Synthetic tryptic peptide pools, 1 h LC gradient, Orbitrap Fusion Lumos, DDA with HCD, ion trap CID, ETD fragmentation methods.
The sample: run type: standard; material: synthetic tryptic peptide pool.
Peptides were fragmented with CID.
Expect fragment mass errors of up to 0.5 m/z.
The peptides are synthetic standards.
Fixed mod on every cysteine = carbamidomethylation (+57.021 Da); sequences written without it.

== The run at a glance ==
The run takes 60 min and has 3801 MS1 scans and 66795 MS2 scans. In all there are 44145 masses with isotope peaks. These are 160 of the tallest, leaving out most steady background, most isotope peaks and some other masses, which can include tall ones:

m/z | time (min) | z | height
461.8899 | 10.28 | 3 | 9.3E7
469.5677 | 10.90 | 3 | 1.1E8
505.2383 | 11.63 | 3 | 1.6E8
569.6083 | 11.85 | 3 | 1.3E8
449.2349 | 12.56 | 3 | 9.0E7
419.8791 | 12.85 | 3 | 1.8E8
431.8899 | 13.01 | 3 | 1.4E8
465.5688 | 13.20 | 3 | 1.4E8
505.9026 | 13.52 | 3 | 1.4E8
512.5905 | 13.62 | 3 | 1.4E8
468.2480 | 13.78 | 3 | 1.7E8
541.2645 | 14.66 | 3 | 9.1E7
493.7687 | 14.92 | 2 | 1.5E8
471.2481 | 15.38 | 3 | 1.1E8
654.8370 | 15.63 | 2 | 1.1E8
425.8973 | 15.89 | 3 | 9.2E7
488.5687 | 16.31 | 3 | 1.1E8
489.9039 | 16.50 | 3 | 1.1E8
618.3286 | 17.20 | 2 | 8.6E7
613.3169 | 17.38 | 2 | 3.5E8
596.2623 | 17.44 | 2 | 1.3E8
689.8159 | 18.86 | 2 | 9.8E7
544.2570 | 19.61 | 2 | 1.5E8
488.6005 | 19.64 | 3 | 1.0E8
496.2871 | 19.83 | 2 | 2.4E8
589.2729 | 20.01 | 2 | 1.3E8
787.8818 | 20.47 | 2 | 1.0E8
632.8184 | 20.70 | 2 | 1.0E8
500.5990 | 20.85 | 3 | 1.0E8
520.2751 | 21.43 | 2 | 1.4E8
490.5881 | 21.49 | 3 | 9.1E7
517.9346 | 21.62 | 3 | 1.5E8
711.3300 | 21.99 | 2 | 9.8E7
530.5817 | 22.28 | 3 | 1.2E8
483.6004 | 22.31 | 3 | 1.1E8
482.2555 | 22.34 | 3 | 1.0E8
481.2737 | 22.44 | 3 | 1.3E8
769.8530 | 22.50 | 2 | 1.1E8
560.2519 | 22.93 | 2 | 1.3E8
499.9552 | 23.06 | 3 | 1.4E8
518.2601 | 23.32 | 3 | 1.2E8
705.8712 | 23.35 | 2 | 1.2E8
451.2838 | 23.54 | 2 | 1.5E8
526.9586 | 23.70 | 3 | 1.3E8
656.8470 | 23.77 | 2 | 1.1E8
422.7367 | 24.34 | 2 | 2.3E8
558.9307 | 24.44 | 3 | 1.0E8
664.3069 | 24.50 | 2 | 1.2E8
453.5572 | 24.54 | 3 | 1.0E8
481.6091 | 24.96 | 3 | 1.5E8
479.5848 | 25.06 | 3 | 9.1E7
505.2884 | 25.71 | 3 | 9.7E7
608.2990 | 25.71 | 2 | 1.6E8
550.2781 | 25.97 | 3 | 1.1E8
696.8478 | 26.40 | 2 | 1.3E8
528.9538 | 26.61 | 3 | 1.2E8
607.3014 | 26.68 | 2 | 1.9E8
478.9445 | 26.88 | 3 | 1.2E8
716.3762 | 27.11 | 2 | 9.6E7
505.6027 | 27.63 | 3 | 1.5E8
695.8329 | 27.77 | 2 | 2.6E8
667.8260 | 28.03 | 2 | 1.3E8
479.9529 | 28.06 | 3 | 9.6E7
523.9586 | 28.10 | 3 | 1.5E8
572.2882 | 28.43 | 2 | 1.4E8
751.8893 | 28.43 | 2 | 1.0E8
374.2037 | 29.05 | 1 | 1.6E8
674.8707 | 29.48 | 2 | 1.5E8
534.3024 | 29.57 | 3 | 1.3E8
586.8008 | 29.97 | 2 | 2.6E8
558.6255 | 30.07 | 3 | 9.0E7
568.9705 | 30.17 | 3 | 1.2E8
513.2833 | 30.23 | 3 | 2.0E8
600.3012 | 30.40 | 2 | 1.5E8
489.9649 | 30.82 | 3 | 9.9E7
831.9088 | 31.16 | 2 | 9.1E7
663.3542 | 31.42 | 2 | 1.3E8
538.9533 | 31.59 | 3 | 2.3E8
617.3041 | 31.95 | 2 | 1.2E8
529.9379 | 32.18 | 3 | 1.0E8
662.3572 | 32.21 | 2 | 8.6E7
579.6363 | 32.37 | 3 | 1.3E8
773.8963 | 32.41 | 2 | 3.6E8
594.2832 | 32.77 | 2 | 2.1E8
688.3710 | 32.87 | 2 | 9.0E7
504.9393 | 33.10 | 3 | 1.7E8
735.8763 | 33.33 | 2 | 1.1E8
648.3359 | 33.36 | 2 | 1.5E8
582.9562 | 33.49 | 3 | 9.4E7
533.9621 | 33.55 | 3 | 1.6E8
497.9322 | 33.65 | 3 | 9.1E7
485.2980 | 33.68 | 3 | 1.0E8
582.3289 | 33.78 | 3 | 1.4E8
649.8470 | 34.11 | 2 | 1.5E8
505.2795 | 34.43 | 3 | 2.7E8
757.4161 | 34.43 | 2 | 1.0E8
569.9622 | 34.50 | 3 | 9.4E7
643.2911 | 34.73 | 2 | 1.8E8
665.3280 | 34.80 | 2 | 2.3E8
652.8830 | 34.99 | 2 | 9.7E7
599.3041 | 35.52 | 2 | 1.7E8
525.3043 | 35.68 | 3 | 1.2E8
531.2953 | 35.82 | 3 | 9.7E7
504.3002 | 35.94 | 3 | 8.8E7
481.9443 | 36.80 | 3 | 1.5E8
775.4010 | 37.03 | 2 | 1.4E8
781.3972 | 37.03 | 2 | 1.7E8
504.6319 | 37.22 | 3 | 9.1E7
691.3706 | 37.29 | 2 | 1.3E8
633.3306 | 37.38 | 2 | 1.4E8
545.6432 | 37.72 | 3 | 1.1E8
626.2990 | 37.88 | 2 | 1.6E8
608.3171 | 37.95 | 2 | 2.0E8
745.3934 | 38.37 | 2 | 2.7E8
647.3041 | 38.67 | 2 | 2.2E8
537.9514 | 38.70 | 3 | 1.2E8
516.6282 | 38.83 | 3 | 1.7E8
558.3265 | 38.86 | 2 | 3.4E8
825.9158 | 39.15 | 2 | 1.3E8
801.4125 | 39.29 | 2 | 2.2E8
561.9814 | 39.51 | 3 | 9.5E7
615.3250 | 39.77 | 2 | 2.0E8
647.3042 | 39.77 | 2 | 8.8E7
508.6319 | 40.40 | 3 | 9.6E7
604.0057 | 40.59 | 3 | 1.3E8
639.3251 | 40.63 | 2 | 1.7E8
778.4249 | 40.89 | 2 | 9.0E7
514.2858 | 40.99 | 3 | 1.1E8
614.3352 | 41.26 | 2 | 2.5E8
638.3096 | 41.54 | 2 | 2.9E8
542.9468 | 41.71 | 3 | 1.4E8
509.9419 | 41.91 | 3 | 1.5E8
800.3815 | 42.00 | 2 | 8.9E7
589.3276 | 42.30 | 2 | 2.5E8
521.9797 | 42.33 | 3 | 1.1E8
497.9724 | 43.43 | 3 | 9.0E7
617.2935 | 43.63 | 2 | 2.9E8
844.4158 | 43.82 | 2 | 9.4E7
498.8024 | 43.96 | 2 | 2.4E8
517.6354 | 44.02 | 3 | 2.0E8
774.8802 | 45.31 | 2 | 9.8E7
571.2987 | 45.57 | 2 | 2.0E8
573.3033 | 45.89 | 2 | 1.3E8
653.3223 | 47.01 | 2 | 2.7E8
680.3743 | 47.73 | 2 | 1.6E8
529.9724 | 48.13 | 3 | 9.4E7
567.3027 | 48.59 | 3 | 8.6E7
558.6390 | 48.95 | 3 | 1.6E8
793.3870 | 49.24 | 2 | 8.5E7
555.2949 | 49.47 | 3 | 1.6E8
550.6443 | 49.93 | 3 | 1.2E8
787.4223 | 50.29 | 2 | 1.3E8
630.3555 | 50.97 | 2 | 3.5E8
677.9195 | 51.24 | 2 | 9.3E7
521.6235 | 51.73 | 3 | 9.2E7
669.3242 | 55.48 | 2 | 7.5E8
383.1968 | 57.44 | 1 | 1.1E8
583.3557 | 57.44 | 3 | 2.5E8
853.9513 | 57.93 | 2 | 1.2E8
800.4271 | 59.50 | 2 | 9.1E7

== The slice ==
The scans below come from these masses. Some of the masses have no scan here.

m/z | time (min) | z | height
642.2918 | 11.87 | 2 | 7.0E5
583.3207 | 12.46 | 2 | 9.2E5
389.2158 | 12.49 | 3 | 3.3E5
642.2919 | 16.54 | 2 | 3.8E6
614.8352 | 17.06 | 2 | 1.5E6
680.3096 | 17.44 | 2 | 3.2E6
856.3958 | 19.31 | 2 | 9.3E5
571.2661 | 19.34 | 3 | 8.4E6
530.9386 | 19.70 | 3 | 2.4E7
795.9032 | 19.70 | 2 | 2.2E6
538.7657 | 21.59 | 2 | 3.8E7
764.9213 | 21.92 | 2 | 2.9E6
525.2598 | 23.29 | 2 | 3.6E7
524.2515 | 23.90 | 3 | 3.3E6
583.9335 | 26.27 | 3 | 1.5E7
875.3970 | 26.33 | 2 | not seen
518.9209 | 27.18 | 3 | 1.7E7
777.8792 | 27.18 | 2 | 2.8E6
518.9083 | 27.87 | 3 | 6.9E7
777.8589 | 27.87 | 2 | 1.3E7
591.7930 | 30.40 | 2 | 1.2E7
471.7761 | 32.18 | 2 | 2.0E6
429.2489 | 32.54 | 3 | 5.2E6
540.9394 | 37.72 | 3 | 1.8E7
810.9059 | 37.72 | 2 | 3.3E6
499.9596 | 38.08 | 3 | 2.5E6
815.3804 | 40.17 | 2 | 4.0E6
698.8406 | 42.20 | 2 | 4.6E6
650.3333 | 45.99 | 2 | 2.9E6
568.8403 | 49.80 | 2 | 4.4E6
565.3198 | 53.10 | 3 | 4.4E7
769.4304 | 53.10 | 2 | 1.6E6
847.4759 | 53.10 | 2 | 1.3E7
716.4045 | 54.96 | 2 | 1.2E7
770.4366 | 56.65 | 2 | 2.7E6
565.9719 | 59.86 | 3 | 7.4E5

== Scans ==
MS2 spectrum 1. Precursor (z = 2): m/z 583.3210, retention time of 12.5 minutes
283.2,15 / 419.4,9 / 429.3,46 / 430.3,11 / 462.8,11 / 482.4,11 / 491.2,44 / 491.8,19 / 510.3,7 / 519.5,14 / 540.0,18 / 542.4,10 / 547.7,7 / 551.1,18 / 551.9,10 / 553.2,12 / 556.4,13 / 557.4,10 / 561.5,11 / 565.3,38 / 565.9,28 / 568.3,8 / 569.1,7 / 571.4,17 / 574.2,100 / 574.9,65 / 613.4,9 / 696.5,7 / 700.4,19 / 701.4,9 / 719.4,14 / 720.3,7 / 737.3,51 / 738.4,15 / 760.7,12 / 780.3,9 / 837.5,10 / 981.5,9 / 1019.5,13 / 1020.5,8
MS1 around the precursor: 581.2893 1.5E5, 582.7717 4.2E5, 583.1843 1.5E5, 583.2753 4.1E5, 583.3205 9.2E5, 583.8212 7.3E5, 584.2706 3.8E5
Interpreted peaks: y4 429.3, y5 +L 542.4, y6 +A 613.4, y7 +S 700.4, y8 +H 837.5, y8++ 419.4, y9++ +S 462.8, y10 +G 981.5, y10++ 491.2, y11++ +P 540.0, b6 553.2, b8 +AL 737.3, b11 +PGK 1019.5, b11++ 510.3, b8-H2O 719.4, precursor-H2O++ 574.2, y4 13C 430.3, y7 13C 701.4, b8 13C 738.4, b11 13C 1020.5
Top candidate: SPGSHSALPGKK [99%]

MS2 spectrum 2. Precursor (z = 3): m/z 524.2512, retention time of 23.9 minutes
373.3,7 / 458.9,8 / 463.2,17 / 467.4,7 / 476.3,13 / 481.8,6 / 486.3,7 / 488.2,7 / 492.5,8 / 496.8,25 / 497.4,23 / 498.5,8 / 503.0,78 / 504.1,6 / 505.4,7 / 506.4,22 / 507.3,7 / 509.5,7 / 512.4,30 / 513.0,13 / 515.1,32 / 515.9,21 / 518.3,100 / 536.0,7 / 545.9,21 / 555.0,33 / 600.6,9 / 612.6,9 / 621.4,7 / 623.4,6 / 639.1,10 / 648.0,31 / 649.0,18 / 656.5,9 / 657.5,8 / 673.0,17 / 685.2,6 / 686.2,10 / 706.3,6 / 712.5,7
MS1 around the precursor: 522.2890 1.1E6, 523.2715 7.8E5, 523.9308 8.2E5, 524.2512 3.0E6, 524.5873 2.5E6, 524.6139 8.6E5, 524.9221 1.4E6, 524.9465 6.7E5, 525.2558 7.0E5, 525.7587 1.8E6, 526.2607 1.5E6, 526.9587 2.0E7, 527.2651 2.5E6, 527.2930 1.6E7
Interpreted peaks: y3 +PEK 373.3, y4 +L 486.3, y6 +EA 686.2, y10++ 555.0, y11++ +D 612.6, y12++ +A 648.0, y13++ +E 712.5, b4 463.2, precursor-H2O+++ 518.3
Top candidate: M(ox)EADIHTAEALPEK [99%]

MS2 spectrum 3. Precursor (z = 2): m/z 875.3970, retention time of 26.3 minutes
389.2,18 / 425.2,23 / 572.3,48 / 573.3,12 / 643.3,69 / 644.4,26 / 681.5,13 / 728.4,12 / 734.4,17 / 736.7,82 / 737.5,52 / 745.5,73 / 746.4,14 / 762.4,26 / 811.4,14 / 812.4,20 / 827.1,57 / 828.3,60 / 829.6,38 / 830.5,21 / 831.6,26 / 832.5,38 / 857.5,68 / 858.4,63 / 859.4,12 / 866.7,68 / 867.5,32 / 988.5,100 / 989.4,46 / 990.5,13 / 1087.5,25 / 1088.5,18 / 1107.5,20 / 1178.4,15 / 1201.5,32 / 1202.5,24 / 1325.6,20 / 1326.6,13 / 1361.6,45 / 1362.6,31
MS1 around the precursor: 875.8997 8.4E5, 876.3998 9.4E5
Interpreted peaks: y3 +SYR 425.2, y4 +F 572.3, y5 +A 643.3, y7 +GK 828.3, y8 +C 988.5, y9 +V 1087.5, y10 +N 1201.5, y11 +C 1361.6, y11++ 681.5, y12++ +Q 745.5, y13++ +Y 827.1, b3 +PYQ 389.2, b6 +CNV 762.4, b9 +CGK 1107.5, b10 +A 1178.4, b11 +F 1325.6, y7-NH3 811.4, a6 734.4, precursor-H2O++ 866.7, y4 13C 573.3, y5 13C 644.4, y8 13C 989.4, y9 13C 1088.5, y10 13C 1202.5, b11 13C 1326.6, y11 13C 1362.6
Top candidate: PYQCNVCGKAFSYR [99%]

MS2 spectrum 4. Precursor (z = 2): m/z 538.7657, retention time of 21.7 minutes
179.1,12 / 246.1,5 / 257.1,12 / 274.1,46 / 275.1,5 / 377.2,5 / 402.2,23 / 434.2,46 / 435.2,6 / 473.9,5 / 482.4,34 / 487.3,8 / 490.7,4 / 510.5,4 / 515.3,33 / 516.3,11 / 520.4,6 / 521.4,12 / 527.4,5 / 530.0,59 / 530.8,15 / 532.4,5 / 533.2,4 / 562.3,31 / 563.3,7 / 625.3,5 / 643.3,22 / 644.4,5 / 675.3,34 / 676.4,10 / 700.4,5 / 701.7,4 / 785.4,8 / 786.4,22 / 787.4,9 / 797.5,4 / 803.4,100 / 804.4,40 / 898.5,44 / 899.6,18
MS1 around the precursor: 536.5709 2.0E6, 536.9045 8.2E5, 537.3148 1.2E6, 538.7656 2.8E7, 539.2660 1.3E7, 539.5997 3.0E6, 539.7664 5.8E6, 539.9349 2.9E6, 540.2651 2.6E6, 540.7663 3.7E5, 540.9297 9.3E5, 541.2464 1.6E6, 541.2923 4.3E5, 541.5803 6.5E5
Interpreted peaks: y1 +C 179.1, y3 +PT 377.2, y4 +G 434.2, y5 +K 562.3, y6 +L 675.3, y7 +Q 803.4, y8++ +C 482.4, b2 +LC 274.1, b4 +QL 515.3, b5 +K 643.3, b6 +G 700.4, b7 +P 797.5, b8 +T 898.5, y7-H2O 785.4, y7-NH3 786.4, b2-NH3 257.1, b5-H2O 625.3, a2 246.1, a4 487.3, b3 or y7++ 402.2, precursor-H2O++ 530.0, y4 13C 435.2, b4 13C 516.3, y5 13C 563.3, b5 13C 644.4, y6 13C 676.4, y7-NH3 13C 787.4, y7 13C 804.4, b8 13C 899.6
Top candidate: LCQLKGPTC [99%]

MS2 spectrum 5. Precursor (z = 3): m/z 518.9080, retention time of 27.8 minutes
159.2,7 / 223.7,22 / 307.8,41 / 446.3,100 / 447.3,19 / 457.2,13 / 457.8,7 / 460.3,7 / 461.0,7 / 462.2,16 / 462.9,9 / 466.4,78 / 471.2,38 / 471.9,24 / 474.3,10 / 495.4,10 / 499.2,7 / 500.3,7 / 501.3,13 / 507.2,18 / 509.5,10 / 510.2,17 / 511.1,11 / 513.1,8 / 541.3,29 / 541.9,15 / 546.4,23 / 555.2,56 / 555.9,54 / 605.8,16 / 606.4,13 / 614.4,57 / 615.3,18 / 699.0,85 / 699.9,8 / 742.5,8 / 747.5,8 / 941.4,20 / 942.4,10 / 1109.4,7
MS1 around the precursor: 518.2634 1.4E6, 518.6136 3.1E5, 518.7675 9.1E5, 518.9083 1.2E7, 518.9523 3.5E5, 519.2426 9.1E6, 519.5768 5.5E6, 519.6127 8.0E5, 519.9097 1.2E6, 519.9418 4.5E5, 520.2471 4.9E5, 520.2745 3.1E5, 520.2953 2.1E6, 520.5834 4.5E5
Interpreted peaks: y4 446.3, y4++ 223.7, y6 +PA 614.4, y6++ 307.8, y10++ 541.3, y11++ +E 605.8, y12++ +W 699.0, y12+++ 466.4, y13++ +S 742.5, y13+++ 495.4, b4 474.3, b8 941.4, b8++ 471.2, b10 +PA 1109.4, b10++ 555.2, y5-H2O 499.2, y5-NH3 500.3, y12-H2O+++ 460.3, b8-H2O++ 462.2, b10-H2O++ 546.4, y4 13C 447.3, y6 13C 615.3, b8 13C 942.4
Top candidate: ASWEGHWSPAPSSR [99%]

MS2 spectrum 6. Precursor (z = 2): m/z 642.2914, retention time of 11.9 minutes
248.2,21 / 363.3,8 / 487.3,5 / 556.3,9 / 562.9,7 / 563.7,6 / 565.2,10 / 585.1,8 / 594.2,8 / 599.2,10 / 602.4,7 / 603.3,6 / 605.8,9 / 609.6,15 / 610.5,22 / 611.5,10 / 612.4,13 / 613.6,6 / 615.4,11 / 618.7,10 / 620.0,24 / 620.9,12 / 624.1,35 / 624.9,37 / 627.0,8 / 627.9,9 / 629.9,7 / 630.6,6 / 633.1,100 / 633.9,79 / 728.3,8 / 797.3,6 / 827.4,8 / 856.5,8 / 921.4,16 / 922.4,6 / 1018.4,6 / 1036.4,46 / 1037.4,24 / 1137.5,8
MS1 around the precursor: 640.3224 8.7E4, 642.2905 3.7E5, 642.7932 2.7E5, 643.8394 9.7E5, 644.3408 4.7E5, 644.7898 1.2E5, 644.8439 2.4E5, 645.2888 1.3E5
Interpreted peaks: y2 +TK 248.2, y3 +D 363.3, y5 +SD 565.2, y6 +Y 728.3, y7 +K 856.5, b6 556.3, b9 +YSD 921.4, b10 +D 1036.4, b11 +T 1137.5, b10-H2O 1018.4, precursor-H2O++ 633.1, b9 13C 922.4, b10 13C 1037.4
Top candidate: GPGSEKYSDDTK [99%]

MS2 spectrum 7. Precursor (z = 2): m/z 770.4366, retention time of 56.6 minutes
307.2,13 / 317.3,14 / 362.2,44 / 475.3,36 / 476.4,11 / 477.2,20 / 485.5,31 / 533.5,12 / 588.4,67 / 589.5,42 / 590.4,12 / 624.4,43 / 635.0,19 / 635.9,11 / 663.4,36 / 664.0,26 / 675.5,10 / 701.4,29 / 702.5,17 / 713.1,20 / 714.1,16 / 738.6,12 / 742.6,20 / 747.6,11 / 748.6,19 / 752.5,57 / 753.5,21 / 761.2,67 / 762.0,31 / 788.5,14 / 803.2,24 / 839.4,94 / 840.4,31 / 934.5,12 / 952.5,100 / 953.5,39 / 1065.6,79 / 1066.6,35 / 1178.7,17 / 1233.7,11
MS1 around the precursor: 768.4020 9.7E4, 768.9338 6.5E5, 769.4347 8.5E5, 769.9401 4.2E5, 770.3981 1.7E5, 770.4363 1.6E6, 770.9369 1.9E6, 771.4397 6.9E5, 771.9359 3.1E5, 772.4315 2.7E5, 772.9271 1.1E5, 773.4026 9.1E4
Interpreted peaks: y2 +CK 307.2, y4 +GI 477.2, y5 +F 624.4, y6 +K 752.5, y7 +S 839.4, y8 +L 952.5, y9 +L 1065.6, y9++ 533.5, y10 +I 1178.7, y11++ +F 663.4, y12++ +V 713.1, b3 +DVF 362.2, b4 +I 475.3, b5 +L 588.4, b6 +L 701.4, b7 +S 788.5, b11 1233.7, y8-H2O 934.5, precursor-H2O++ 761.2, b4 13C 476.4, b6 13C 702.5, y6 13C 753.5, y7 13C 840.4, y8 13C 953.5, y9 13C 1066.6
Top candidate: DVFILLSKFGICK [99%]

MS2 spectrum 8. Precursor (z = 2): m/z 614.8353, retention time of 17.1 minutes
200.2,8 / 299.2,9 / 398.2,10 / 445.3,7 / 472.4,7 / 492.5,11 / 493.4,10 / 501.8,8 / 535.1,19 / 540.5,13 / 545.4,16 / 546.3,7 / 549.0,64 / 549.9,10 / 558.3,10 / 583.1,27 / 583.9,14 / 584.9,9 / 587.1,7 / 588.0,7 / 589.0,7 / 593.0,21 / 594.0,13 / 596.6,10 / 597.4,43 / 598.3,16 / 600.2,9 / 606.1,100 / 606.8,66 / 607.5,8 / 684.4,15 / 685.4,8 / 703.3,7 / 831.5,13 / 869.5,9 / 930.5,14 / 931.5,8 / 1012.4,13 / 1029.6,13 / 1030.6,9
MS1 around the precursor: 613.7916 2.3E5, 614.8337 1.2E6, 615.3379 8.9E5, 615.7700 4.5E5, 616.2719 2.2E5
Interpreted peaks: y5 545.4, y7 +AS 703.3, y8 +K 831.5, y9 +V 930.5, y10 +V 1029.6, b2 +AQ 200.2, b3 +V 299.2, b4 +V 398.2, b6 +KA 597.4, b7 +S 684.4, b9 +GQ 869.5, b11++ +NL 549.0, precursor-H2O++ 606.1, y5 13C 546.3, b6 13C 598.3, y9 13C 931.5, y10 13C 1030.6
Top candidate: AQVVKASGQNLN [99%]

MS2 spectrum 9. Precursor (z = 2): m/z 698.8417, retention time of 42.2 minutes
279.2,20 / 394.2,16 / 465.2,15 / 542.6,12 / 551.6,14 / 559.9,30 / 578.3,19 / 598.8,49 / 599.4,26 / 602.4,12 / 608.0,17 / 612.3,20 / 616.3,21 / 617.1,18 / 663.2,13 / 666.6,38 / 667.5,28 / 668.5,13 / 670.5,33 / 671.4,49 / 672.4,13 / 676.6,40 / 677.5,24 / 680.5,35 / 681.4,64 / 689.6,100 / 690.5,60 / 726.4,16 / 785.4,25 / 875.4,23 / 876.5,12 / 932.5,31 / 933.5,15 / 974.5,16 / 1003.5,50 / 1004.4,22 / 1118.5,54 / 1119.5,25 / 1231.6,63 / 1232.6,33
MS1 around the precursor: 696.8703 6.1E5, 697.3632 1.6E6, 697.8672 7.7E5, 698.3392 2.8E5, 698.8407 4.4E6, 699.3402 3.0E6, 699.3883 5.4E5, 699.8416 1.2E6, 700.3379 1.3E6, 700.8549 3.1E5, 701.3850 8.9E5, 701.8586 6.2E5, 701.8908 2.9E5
Interpreted peaks: y2 +LM(ox) 279.2, y3 +D 394.2, y4 +A 465.2, y5 +F 612.3, y6 +N 726.4, b6 671.4, b7 +N 785.4, b8 +F 932.5, b9 +A 1003.5, b10 +D 1118.5, b10++ 559.9, b11 +L 1231.6, b11++ 616.3, precursor-H2O++ 689.6, b6 13C 672.4, b8 13C 933.5, b9 13C 1004.4, b10 13C 1119.5, b11 13C 1232.6
Top candidate: LRACGLNFADLM(ox) [99%]

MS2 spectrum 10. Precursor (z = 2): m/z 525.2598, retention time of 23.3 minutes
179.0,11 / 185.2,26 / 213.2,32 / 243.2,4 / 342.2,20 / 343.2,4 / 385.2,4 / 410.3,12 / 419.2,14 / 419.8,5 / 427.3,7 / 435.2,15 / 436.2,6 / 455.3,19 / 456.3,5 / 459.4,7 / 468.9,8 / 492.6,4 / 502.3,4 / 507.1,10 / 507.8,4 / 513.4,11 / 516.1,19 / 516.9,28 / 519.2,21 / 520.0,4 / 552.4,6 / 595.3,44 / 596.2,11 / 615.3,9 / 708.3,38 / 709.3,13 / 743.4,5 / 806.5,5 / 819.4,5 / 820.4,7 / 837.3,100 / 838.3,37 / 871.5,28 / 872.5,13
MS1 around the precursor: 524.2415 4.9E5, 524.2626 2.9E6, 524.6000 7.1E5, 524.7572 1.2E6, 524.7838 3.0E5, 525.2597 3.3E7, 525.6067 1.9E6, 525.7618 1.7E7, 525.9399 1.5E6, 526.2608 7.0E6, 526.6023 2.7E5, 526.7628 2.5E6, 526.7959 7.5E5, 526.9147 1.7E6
Interpreted peaks: y1 +C 179.0, y3 +KQ 435.2, y4 +C 595.3, y5 +L 708.3, y6 +E 837.3, y6++ 419.2, y7++ +V 468.9, b2 +LV 213.2, b3 +E 342.2, b4 +L 455.3, b5 +C 615.3, b6 +K 743.4, b7 +Q 871.5, y6-H2O 819.4, y6-NH3 820.4, y6-H2O++ 410.3, a2 185.2, precursor-H2O++ 516.1, y3 13C 436.2, b4 13C 456.3, y4 13C 596.2, y5 13C 709.3, y6 13C 838.3, b7 13C 872.5
Top candidate: LVELCKQC [99%]

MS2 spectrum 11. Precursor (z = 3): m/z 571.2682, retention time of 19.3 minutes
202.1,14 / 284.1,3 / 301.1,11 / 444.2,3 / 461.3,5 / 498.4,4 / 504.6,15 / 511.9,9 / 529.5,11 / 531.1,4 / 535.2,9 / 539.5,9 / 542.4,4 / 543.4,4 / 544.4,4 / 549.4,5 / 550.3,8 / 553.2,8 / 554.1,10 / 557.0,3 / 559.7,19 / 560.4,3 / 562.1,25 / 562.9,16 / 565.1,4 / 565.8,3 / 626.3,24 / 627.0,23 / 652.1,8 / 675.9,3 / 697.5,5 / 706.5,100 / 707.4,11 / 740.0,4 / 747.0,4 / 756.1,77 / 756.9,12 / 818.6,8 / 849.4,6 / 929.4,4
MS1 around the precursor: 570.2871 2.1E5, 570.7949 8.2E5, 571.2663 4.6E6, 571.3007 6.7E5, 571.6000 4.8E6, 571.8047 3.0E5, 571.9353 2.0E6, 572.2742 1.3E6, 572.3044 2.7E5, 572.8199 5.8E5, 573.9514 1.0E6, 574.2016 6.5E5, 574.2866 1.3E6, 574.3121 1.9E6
Interpreted peaks: y4 549.4, y8++ 511.9, y11++ +CTQ 706.5, y12++ +V 756.1, y13+++ +N 542.4, b2 +SN 202.1, b3 +V 301.1, b5 +CT 562.1, y12-H2O++ 747.0, b3-NH3 284.1, b9++ or y12+++ 504.6
Top candidate: SNVCTQTTDRSTWR [99%]

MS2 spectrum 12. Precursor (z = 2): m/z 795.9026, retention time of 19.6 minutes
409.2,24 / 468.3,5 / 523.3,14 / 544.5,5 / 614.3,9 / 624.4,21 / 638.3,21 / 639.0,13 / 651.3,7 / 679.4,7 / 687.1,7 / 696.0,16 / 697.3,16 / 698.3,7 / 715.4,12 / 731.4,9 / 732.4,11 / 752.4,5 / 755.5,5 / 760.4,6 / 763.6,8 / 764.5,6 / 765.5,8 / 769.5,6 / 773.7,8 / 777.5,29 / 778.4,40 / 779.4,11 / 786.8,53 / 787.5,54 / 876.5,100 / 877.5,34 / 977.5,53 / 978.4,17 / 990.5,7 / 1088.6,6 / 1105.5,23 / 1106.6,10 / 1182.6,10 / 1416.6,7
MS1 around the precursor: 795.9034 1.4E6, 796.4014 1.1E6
Interpreted peaks: y3 +PHR 409.2, y4 +N 523.3, y5 +Q 651.3, y6 +Q 779.4, y7 +P 876.5, y8 +T 977.5, y9 +Q 1105.5, y11++ +GL 638.3, y12++ +D 696.0, b6 614.3, b7 +T 715.4, b11 1182.6, b13 +PH 1416.6, y9-NH3 1088.6, b5-H2O 468.3, b7-H2O 697.3, precursor-H2O++ 786.8, y7 13C 877.5, y8 13C 978.4, y9 13C 1106.6
Top candidate: LSDGLQTPQQNPHR [99%]

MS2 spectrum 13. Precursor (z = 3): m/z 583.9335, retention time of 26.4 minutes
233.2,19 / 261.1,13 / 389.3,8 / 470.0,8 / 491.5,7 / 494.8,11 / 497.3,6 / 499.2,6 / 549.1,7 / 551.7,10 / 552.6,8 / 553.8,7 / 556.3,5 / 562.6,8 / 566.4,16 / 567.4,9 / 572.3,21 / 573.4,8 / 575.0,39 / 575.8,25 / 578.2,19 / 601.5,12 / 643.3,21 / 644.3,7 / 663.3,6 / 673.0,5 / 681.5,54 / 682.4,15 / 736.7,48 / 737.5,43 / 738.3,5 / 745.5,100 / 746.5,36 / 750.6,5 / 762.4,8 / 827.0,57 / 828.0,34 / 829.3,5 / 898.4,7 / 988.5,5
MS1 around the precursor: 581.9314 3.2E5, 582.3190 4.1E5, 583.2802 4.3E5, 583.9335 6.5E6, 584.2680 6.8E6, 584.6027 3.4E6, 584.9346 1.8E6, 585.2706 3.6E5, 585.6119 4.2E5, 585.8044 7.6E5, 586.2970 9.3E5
The same neutral mass as scan 3, in a different charge state and at about the same time. Recurring here: that scan's b3, b6, y4, y5, y8, y11++, y12++ and y13++.
Interpreted peaks: y4 572.3, y5 +A 643.3, y8 +CGK 988.5, y8++ 494.8, y10++ +NV 601.5, y11++ +C 681.5, y12++ +Q 745.5, y12+++ 497.3, y13++ +Y 827.0, y13+++ 551.7, b2 +PY 261.1, b3 +Q 389.3, b4 +C 549.1, b6 +NV 762.4, a2 233.2, precursor-H2O+++ 578.2, y4 13C 573.4, y5 13C 644.3
Top candidate: PYQCNVCGKAFSYR [99%]

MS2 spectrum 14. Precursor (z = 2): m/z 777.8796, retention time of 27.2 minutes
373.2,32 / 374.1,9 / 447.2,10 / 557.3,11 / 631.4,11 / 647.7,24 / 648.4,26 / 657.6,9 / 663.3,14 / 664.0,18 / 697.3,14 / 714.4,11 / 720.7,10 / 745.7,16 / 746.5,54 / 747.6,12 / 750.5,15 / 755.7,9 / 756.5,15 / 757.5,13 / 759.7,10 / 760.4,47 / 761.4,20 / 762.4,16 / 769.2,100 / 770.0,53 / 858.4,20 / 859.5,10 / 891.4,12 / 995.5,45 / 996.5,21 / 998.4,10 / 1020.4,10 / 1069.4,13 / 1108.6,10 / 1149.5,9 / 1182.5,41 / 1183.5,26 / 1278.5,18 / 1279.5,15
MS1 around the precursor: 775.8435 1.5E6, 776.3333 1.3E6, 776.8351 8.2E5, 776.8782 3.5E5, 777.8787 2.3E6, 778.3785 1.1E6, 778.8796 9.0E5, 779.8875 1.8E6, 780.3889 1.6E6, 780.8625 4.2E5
Interpreted peaks: y3 +PEK 373.2, y5 +AL 557.3, y8 +TAE 858.4, y9 +H 995.5, y10 +I 1108.6, b4 447.2, b6 +IH 697.3, b9 +TAE 998.4, b10 +A 1069.4, b11 +L 1182.5, precursor-H2O++ 769.2, y3 13C 374.1, y8 13C 859.5, y9 13C 996.5, b11 13C 1183.5
Top candidate: MEADIHTAEALPEK [99%]

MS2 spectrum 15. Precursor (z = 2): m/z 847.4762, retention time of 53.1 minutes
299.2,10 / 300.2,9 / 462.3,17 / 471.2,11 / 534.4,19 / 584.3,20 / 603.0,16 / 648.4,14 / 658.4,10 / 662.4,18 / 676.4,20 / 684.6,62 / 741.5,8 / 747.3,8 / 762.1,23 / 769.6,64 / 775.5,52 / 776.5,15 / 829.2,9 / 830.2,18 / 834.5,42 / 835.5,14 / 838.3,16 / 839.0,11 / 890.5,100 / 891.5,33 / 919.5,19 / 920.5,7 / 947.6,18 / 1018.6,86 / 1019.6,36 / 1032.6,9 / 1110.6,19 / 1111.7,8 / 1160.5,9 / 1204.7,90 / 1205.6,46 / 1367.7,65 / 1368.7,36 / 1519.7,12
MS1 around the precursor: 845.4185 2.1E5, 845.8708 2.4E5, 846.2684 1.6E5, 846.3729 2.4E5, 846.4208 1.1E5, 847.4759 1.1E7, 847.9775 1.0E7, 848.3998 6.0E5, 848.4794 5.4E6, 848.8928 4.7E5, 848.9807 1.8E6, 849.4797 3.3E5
Interpreted peaks: y4 534.4, y5 +Q 662.4, y6 +L 775.5, y7 +D 890.5, y8 +K 1018.6, y9 +W 1204.7, y9++ 603.0, y10 +Y 1367.7, y10++ 684.6, y12++ +GI 769.6, b6 676.4, b8 +KD 919.5, b9 +L 1032.6, b10 +Q 1160.5, b13 +FLV 1519.7, b6-H2O 658.4, a4 299.2, a5 462.3, a6 648.4, precursor-H2O++ 838.3, y6 13C 776.5, y7 13C 891.5, b8 13C 920.5, y8 13C 1019.6, y9 13C 1205.6, y10 13C 1368.7
Top candidate: GVGIYWKDLQFLVR [99%]

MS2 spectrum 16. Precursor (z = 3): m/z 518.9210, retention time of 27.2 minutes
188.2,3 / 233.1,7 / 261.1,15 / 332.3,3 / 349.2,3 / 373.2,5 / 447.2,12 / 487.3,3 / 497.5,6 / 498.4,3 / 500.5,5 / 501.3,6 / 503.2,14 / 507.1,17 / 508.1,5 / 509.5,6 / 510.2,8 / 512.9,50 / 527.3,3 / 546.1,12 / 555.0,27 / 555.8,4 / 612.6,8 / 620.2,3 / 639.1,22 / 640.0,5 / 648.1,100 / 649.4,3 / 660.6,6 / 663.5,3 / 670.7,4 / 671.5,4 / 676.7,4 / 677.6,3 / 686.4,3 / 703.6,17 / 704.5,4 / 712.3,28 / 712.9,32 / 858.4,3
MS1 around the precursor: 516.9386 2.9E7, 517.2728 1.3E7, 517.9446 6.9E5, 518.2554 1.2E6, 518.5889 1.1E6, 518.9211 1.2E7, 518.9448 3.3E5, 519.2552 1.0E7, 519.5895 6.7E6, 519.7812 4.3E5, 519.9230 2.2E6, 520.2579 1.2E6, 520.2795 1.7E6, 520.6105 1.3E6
The same neutral mass as scan 14, at another charge and at about the same time. Recurring here: scan 14's b4, y3 and y8.
Interpreted peaks: y3 +PEK 373.2, y6 +EAL 686.4, y8 +TA 858.4, y10++ +IH 555.0, y11++ +D 612.6, y12++ +A 648.1, y13++ +E 712.3, b2 +ME 261.1, b3 +A 332.3, b4 +D 447.2, b6++ +IH 349.2, y10-H2O++ 546.1, y12-H2O++ 639.1, y13-H2O++ 703.6, a2 233.1, precursor-H2O+++ 512.9
Top candidate: MEADIHTAEALPEK [99%]

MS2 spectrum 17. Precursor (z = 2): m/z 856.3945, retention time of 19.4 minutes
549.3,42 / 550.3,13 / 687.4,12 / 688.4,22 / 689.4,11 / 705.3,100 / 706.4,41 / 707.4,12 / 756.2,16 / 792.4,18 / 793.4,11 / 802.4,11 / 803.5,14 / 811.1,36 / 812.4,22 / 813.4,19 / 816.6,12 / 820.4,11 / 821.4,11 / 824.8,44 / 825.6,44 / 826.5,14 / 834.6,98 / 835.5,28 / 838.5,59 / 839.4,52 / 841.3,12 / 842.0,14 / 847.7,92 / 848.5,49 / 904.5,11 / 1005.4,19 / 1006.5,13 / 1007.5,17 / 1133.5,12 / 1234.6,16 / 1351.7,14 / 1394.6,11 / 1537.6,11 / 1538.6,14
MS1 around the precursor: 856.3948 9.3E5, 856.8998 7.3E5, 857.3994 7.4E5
Interpreted peaks: y4 549.3, y5 +R 705.3, y6 +D 820.4, y12++ 756.2, b9 1007.5, b12 +RST 1351.7, b13 +W 1537.6, y5-H2O 687.4, y5-NH3 688.4, y6-H2O 802.4, y6-NH3 803.5, y7-NH3 904.5, y8-NH3 1005.4, y9-NH3 1133.5, y10-NH3 1234.6, y11-NH3 1394.6, precursor-H2O++ 847.7, y4 13C 550.3, y5-NH3 13C 689.4, y5 13C 706.4, y8-NH3 13C 1006.5
Top candidate: SNVCTQTTDRSTWR [99%]

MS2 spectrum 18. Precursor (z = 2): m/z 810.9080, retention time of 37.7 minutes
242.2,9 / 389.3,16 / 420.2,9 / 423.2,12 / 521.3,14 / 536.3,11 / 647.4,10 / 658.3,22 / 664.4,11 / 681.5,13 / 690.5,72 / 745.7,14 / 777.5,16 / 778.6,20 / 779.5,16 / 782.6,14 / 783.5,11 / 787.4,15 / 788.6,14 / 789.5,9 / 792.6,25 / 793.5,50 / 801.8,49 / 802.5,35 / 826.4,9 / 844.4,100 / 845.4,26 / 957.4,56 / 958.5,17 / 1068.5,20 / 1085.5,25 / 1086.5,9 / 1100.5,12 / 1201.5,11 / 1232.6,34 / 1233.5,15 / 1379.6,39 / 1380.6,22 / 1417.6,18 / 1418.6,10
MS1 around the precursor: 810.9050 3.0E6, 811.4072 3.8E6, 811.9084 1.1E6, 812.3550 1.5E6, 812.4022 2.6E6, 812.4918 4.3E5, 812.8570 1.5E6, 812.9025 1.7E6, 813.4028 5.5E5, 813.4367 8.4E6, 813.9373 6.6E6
Interpreted peaks: y4 420.2, y5 +T 521.3, y6 +H 658.3, y7 +E 787.4, y8 +G 844.4, y9 +I 957.4, y10 +Q 1085.5, y11 +F 1232.6, y12 +F 1379.6, y12++ 690.5, b2 +LQ 242.2, b3 +F 389.3, b4 +F 536.3, b5 +Q 664.4, b6 +I 777.5, b9 +GEH 1100.5, b10 +T 1201.5, b12 +SE 1417.6, y8-H2O 826.4, y10-NH3 1068.5, y12-H2O++ 681.5, b5-NH3 647.4, precursor-H2O++ 801.8, y8 13C 845.4, y9 13C 958.5, y10 13C 1086.5, y11 13C 1233.5, y12 13C 1380.6, b12 13C 1418.6
Top candidate: LQFFQIGEHTSEGK [99%]

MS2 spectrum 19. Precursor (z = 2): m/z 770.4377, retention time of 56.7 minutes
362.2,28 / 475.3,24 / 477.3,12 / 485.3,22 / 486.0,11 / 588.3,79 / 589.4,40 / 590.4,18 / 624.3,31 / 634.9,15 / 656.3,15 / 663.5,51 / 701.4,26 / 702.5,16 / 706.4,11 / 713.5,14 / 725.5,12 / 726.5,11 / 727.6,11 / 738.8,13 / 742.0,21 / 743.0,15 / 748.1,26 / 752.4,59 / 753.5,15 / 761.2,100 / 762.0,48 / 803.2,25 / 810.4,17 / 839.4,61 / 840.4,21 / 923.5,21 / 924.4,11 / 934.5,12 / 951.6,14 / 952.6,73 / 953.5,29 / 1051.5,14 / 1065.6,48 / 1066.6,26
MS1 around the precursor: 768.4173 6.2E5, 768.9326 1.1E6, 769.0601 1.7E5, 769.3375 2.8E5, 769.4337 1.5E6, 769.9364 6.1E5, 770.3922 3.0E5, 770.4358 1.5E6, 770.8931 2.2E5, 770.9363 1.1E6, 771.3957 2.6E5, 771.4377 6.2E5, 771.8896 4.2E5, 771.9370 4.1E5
Same precursor as scan 7 and at about the same time. Recurring here: scan 7's b6, y4, y5, y6, y7, y8, y9 and y11++.
Interpreted peaks: y4 477.3, y5 +F 624.3, y6 +K 752.4, y7 +S 839.4, y8 +L 952.6, y9 +L 1065.6, y11++ +FI 663.5, b3 +DVF 362.2, b4 +I 475.3, b5 +L 588.3, b6 +L 701.4, y8-H2O 934.5, precursor-H2O++ 761.2, b5 13C 589.4, y6 13C 753.5, y7 13C 840.4, y8 13C 953.5, y9 13C 1066.6
Top candidate: DVFILLSKFGICK [99%]

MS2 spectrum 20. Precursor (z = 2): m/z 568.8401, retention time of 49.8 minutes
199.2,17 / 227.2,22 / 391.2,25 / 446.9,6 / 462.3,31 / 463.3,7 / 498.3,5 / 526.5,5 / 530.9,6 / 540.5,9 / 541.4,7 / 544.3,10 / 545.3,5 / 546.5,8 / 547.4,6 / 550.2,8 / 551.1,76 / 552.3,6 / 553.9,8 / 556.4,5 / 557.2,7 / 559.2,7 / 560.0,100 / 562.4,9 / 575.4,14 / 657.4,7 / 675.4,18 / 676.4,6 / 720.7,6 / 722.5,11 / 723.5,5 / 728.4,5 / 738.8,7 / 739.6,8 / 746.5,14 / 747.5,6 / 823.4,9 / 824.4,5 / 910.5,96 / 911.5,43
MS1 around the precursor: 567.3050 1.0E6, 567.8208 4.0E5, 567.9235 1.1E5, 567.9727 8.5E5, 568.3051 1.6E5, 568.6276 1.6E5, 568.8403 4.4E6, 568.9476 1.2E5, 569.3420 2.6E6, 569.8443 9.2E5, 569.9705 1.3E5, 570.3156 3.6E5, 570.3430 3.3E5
Interpreted peaks: y3 +PFK 391.2, y4 +A 462.3, y5 +L 575.4, y6 +F 722.5, y7 +T 823.4, y8 +S 910.5, b2 +IL 227.2, b5 +STF 562.4, b6 +L 675.4, b7 +A 746.5, b5-H2O 544.3, b6-H2O 657.4, b7-H2O 728.4, a2 199.2, precursor-H2O++ 560.0, y4 13C 463.3, b6 13C 676.4, y6 13C 723.5, b7 13C 747.5, y7 13C 824.4, y8 13C 911.5
Top candidate: ILSTFLAPFK [99%]

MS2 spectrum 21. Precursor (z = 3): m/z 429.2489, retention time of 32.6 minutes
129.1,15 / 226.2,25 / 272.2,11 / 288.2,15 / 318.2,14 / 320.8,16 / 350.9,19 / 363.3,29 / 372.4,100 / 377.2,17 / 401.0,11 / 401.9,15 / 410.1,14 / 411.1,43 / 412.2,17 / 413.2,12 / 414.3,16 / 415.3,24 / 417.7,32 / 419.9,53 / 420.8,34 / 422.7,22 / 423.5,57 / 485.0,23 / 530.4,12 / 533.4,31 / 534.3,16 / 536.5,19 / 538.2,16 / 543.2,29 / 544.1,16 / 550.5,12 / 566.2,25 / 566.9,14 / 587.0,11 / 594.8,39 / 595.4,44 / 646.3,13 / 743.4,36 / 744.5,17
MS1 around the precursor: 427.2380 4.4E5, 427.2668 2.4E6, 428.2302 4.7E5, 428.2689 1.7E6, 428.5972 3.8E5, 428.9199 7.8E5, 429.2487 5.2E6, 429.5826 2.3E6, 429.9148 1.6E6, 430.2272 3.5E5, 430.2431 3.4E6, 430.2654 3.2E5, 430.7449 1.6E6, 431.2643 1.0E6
Interpreted peaks: y4 533.4, y5 +I 646.3, y6 +P 743.4, y6++ 372.4, y8++ +PK 485.0, y10++ +GY 594.8, b3 +PGY 318.2, b5 +PK 543.2, b5++ 272.2, b6++ +P 320.8, b7++ +I 377.2, y1-H2O 129.1, y3-H2O 414.3, b4 or y3-NH3 415.3, precursor-H2O+++ 423.5, y6 13C 744.5
Top candidate: PGYPKPITVWK [99%]

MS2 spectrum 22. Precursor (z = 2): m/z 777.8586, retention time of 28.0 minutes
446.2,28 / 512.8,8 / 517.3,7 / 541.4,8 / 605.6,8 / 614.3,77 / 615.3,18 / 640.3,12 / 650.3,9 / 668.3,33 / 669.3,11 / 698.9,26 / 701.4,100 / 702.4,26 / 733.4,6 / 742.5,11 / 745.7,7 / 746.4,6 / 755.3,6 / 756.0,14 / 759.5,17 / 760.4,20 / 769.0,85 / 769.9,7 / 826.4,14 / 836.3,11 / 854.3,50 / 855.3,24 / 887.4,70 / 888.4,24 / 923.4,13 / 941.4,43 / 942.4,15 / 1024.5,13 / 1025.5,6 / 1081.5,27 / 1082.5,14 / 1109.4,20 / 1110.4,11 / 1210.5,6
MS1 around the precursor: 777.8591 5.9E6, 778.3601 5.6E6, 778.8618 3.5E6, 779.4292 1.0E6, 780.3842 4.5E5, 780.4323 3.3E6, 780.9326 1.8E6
Same neutral mass as scan 5, in a different charge state and at about the same time. The peaks in common include that scan's b8, b10, y4, y6, y10++, y11++, y12++ and y13++.
Interpreted peaks: y4 446.2, y5 +A 517.3, y6 +P 614.3, y7 +S 701.4, y8 +W 887.4, y9 +H 1024.5, y9++ 512.8, y10 +G 1081.5, y10++ 541.4, y11 +E 1210.5, y11++ 605.6, y12++ +W 698.9, y13++ +S 742.5, b6 668.3, b7 +W 854.3, b8 +S 941.4, b10 +PA 1109.4, y13-H2O++ 733.4, b6-H2O 650.3, b7-H2O 836.3, b8-H2O 923.4, a6 640.3, precursor-H2O++ 769.0, y6 13C 615.3, b6 13C 669.3, y7 13C 702.4, b7 13C 855.3, y8 13C 888.4, b8 13C 942.4, y9 13C 1025.5, y10 13C 1082.5, b10 13C 1110.4
Top candidate: ASWEGHWSPAPSSR [99%]

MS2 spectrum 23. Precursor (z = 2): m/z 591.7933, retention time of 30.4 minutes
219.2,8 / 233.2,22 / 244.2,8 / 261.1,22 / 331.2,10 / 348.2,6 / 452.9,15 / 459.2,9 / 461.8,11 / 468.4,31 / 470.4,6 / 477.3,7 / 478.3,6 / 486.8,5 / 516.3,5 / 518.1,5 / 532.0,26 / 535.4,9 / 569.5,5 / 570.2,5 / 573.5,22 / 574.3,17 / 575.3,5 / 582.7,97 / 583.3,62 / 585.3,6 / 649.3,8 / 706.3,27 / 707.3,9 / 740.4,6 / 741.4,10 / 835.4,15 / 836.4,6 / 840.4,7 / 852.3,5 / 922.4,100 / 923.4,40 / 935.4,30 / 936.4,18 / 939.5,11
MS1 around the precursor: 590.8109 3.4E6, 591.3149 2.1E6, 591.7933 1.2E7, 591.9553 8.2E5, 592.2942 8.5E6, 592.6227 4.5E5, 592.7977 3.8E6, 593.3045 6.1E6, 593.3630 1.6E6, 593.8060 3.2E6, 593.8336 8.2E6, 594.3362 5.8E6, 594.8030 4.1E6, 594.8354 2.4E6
Interpreted peaks: y2 +PK 244.2, y3 +S 331.2, y4 +F 478.3, y6 +GN 649.3, y7 +G 706.3, y8 +E 835.4, y9 +S 922.4, y9++ 461.8, y10++ +F 535.4, b2 +LF 261.1, b3 +S 348.2, b4 +E 477.3, b8 852.3, b9 +S 939.5, y9-H2O++ 452.9, b4-H2O 459.2, b5-H2O 516.3, a2 233.2, precursor-H2O++ 582.7, y7 13C 707.3, y8 13C 836.4, y9 13C 923.4
Top candidate: LFSEGGNFSPK [99%]

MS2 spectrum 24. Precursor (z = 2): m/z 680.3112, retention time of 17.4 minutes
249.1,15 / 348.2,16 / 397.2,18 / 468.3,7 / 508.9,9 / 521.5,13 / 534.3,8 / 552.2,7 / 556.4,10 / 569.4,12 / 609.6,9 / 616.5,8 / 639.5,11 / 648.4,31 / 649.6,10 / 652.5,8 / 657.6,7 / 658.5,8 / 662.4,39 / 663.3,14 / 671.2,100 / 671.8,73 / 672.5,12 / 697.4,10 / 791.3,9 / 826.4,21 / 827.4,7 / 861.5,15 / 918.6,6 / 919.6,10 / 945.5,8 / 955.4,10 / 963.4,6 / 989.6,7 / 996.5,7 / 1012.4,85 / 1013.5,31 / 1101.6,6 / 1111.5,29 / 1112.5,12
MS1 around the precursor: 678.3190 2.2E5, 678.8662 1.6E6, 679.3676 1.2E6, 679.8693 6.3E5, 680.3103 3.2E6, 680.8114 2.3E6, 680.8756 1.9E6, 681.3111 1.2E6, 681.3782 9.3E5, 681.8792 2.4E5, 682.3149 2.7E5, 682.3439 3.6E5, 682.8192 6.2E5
Interpreted peaks: y3 +SYK 397.2, y4 +A 468.3, y5 +T 569.4, y6 +Q 697.4, y7 +E 826.4, y8 +E 955.4, y9 +G 1012.4, y10 +V 1111.5, y10++ 556.4, b2 +M(ox)T 249.1, b3 +V 348.2, b5 +GE 534.3, b7 +EQ 791.3, b9 +TA 963.4, y5-NH3 552.2, b9-H2O 945.5, precursor-H2O++ 671.2, y7 13C 827.4, y9 13C 1013.5, y10 13C 1112.5
Top candidate: M(ox)TVGEEQTASYK [99%]

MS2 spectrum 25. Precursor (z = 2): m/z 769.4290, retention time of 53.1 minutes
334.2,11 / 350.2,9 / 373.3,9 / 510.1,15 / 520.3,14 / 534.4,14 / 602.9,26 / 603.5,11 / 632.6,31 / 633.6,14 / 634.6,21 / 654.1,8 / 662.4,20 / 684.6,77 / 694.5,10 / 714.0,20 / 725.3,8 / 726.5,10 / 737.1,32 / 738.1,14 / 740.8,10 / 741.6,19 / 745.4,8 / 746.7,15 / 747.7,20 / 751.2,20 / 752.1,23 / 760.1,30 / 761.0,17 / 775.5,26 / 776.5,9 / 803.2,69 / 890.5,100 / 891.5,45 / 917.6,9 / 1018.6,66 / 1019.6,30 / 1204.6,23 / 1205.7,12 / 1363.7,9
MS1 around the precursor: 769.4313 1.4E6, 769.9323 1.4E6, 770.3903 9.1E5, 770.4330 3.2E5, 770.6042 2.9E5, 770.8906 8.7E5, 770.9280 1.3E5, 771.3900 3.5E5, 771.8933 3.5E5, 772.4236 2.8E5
Relative to scan 15, this peptide measures about 156.09 Da lighter. The two peak together, so the shorter may have broken off the longer in the ion source. Shared peaks include that scan's y4, y5, y6, y7, y8, y9, y9++ and y10++. Shifted by that mass: that scan's b6 to 520.3 (b4 here), b13 to 1363.7 (b11 here).
Interpreted peaks: y4 534.4, y5 +Q 662.4, y6 +L 775.5, y7 +D 890.5, y8 +K 1018.6, y8++ 510.1, y9 +W 1204.6, y9++ 602.9, y10++ +Y 684.6, b3 +GIY 334.2, b4 +W 520.3, b11 1363.7, b6-H2O 745.4, precursor-H2O++ 760.1, y6 13C 776.5, y7 13C 891.5, y8 13C 1019.6, y9 13C 1205.7
Top candidate: GIYWKDLQFLVR [99%]

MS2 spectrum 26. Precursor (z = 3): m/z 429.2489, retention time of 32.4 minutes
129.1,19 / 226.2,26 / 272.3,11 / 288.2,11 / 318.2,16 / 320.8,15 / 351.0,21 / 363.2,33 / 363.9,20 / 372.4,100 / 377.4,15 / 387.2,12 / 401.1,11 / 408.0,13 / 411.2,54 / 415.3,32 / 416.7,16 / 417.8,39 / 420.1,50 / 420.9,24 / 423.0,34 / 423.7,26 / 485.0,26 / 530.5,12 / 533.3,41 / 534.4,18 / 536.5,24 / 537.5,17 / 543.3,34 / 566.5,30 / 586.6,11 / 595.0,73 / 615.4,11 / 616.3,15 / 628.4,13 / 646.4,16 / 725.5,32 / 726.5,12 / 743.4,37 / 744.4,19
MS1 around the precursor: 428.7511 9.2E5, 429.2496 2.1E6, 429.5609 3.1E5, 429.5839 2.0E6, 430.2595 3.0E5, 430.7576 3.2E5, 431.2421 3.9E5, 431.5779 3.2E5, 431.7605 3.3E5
Same precursor as scan 21 and at about the same time. Recurring here: scan 21's b6++, b7++, y4, y5, y6, y6++, y8++ and y10++.
Interpreted peaks: y4 533.3, y5 +I 646.4, y6 +P 743.4, y6++ 372.4, y8++ +PK 485.0, y9++ +Y 566.5, y10++ +G 595.0, b3 +PGY 318.2, b5 +PK 543.3, b5++ 272.3, b6++ +P 320.8, b7++ +I 377.4, y1-H2O 129.1, y5-H2O 628.4, a4 387.2, y4 13C 534.4, y6 13C 744.4
Top candidate: PGYPKPITVWK [99%]

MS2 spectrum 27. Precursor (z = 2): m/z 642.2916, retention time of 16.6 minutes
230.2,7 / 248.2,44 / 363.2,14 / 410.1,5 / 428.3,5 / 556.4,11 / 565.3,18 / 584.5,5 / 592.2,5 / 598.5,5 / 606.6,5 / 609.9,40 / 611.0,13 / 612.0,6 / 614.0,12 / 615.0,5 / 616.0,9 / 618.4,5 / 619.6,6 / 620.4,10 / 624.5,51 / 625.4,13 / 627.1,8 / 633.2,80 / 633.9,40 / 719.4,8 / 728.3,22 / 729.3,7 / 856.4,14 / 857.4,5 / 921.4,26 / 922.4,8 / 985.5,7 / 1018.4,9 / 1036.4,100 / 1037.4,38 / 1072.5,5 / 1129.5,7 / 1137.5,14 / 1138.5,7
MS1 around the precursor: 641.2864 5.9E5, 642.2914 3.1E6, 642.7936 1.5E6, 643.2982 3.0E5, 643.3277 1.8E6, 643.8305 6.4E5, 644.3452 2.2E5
The same precursor as scan 6, but 5 min later. The peaks in common include scan 6's b9, b10, b11, y2, y3, y5, y6 and y7.
Interpreted peaks: y2 +TK 248.2, y3 +D 363.2, y5 +SD 565.3, y6 +Y 728.3, y7 +K 856.4, y8 +E 985.5, y9 +S 1072.5, y10 +G 1129.5, y11++ +P 614.0, b5 428.3, b6 +K 556.4, b7 +Y 719.4, b9 +SD 921.4, b10 +D 1036.4, b11 +T 1137.5, y2-H2O 230.2, b5-H2O 410.1, b10-H2O 1018.4, precursor-H2O++ 633.2, y6 13C 729.3, y7 13C 857.4, b9 13C 922.4, b10 13C 1037.4, b11 13C 1138.5
Top candidate: GPGSEKYSDDTK [99%]

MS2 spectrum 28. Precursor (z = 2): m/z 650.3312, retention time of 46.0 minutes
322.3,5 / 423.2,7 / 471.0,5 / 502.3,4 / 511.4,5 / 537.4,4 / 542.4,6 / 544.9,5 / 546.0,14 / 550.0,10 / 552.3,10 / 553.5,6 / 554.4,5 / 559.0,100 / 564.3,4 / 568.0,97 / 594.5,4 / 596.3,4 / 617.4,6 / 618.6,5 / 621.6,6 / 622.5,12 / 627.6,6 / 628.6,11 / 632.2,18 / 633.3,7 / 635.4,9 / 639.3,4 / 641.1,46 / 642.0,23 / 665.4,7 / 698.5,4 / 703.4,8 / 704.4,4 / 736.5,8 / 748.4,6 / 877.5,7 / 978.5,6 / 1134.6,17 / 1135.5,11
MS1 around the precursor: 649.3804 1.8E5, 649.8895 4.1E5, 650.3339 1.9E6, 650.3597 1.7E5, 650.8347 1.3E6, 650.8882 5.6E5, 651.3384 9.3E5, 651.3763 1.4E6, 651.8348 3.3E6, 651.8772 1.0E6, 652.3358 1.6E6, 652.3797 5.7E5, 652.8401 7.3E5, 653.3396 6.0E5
Interpreted peaks: y4 552.3, y5 +L 665.4, y6 +A 736.5, b5 564.3, b6 +A 635.4, b7 +L 748.4, b8 +E 877.5, b10 +TR 1134.6, b10++ 568.0, b6-H2O 617.4, b10-H2O++ 559.0, precursor-H2O++ 641.1, b10 13C 1135.5
Top candidate: SFSELALETRF [99%]

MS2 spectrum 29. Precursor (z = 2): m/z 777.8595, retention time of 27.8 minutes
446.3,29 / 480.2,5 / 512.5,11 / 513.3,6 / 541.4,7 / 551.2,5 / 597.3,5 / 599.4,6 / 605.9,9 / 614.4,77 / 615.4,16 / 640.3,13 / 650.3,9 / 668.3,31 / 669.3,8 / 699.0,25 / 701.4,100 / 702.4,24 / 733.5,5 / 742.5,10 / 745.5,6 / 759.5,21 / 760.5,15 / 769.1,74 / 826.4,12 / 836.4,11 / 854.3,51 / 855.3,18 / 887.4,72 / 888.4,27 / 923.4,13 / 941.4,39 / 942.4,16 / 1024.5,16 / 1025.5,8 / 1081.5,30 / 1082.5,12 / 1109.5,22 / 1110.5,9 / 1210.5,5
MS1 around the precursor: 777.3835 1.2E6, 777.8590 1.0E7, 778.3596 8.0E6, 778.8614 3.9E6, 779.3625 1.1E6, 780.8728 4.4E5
The same precursor as scan 22 and at about the same time. Shared peaks include scan 22's y8, y9, y10, y10++, y11, y11++, y12++ and y13++.
Interpreted peaks: y4 446.3, y6 +PA 614.4, y7 +S 701.4, y8 +W 887.4, y9 +H 1024.5, y10 +G 1081.5, y10++ 541.4, y11 +E 1210.5, y11++ 605.9, y12++ +W 699.0, y13++ +S 742.5, b6 668.3, b7 +W 854.3, b8 +S 941.4, b10 +PA 1109.5, y6-NH3 597.3, y13-H2O++ 733.5, b5-H2O 513.3, b6-H2O 650.3, b7-H2O 836.4, b8-H2O 923.4, a6 640.3, a7 826.4, precursor-H2O++ 769.1, y6 13C 615.4, b6 13C 669.3, y7 13C 702.4, b7 13C 855.3, y8 13C 888.4, b8 13C 942.4, y9 13C 1025.5, y10 13C 1082.5, b10 13C 1110.5
Top candidate: ASWEGHWSPAPSSR [99%]

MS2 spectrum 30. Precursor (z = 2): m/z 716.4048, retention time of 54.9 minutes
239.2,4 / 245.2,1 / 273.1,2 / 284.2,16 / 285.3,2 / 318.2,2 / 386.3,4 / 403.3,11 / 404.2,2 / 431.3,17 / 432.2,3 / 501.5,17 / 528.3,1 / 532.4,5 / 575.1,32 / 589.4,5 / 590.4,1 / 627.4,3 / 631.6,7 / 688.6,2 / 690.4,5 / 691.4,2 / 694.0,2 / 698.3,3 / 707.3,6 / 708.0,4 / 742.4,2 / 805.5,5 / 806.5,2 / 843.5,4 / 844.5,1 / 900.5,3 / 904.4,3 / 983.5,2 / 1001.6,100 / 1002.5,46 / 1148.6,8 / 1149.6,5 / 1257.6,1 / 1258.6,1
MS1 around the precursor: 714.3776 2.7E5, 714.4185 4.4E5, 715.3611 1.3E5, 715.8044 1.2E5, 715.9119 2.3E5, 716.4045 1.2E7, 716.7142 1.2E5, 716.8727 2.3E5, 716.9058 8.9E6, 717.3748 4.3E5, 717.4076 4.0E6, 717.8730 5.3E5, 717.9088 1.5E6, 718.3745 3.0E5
Interpreted peaks: y5 589.4, y6 +T 690.4, y7 +D 805.5, y8 +V 904.4, y9 +P 1001.6, y9++ 501.5, y10 +F 1148.6, y10++ 575.1, y11++ +L 631.6, b3 +GLL 284.2, b4 +F 431.3, b5 +P 528.3, b6 +V 627.4, b7 +D 742.4, b8 +T 843.5, y9-H2O 983.5, a4 or y7++ 403.3, b4 13C 432.2, y5 13C 590.4, y6 13C 691.4, y7 13C 806.5, b8 13C 844.5, y9 13C 1002.5, y10 13C 1149.6
Top candidate: GLLFPVDTRGPFI [98%]

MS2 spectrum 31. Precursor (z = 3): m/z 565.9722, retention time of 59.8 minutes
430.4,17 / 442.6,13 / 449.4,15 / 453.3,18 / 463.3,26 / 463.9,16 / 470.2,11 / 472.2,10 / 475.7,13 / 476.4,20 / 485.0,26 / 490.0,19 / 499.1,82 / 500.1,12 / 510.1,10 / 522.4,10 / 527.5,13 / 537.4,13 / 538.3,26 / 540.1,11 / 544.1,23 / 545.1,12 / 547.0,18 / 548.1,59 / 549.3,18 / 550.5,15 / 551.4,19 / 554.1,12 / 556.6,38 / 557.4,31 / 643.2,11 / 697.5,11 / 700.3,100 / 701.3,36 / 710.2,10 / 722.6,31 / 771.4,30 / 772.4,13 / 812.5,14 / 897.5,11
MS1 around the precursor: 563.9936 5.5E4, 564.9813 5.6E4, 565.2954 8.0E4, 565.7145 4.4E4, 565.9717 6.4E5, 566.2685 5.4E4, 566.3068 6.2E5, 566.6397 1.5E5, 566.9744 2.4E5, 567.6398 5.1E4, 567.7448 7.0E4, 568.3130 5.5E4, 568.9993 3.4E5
Interpreted peaks: nothing assigned
Top candidate: no confident match

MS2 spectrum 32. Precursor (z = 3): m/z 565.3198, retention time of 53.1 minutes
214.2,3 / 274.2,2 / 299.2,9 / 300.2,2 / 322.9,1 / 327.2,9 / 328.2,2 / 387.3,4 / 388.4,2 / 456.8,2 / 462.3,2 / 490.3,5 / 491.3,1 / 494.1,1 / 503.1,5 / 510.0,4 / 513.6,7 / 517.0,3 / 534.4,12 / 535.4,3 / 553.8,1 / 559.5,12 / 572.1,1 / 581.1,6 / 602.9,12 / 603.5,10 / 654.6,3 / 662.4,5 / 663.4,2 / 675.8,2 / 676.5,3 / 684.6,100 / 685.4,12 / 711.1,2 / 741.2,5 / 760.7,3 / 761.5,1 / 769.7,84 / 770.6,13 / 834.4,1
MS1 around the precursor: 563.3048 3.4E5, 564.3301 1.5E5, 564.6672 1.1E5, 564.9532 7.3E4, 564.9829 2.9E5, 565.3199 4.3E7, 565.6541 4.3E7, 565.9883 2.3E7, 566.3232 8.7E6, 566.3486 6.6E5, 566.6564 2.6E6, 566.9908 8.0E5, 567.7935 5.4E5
The same neutral mass as scan 15, in a different charge state and at about the same time. Recurring here: scan 15's b6, y4, y5, y9++, y10++ and y12++.
Interpreted peaks: y3 +LVR 387.3, y4 +F 534.4, y5 +Q 662.4, y8++ +KDL 510.0, y9++ +W 602.9, y10++ +Y 684.6, y11++ +I 741.2, y12++ +G 769.7, b3 +GVG 214.2, b4 +I 327.2, b5 +Y 490.3, b6 +W 676.5, b9++ +KDL 517.0, b10++ +Q 581.1, b11++ +F 654.6, b12++ +L 711.1, a4 299.2, a5 462.3, precursor-H2O+++ 559.5, b5 13C 491.3, y4 13C 535.4, y5 13C 663.4
Top candidate: GVGIYWKDLQFLVR [99%]

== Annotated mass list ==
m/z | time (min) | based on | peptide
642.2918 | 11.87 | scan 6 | GPGSEKYSDDTK
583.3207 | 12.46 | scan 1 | SPGSHSALPGKK
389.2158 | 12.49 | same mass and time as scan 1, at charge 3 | SPGSHSALPGKK
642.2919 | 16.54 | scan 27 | GPGSEKYSDDTK
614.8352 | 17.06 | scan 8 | AQVVKASGQNLN
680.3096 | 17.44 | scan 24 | M(ox)TVGEEQTASYK
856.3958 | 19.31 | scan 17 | SNVCTQTTDRSTWR
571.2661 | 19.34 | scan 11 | SNVCTQTTDRSTWR
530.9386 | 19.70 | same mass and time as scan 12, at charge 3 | LSDGLQTPQQNPHR
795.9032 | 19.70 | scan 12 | LSDGLQTPQQNPHR
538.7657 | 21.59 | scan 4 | LCQLKGPTC
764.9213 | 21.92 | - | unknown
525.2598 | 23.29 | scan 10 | LVELCKQC
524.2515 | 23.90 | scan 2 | M(ox)EADIHTAEALPEK
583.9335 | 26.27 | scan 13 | PYQCNVCGKAFSYR
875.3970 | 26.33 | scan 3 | PYQCNVCGKAFSYR
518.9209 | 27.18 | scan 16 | MEADIHTAEALPEK
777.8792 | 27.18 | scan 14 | MEADIHTAEALPEK
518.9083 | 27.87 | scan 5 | ASWEGHWSPAPSSR
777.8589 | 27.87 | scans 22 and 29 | ASWEGHWSPAPSSR
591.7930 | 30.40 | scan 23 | LFSEGGNFSPK
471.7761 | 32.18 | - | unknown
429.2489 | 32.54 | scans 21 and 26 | PGYPKPITVWK
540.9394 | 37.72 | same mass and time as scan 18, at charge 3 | LQFFQIGEHTSEGK
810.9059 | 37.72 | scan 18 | LQFFQIGEHTSEGK
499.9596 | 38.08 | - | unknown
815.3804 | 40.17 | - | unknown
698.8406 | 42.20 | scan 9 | LRACGLNFADLM(ox)
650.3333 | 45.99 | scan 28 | SFSELALETRF
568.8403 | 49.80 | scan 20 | ILSTFLAPFK
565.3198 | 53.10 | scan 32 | GVGIYWKDLQFLVR
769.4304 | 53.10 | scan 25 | GIYWKDLQFLVR
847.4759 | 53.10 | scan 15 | GVGIYWKDLQFLVR
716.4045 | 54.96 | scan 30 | GLLFPVDTRGPFI
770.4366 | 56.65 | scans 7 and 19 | DVFILLSKFGICK
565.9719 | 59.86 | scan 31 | unknown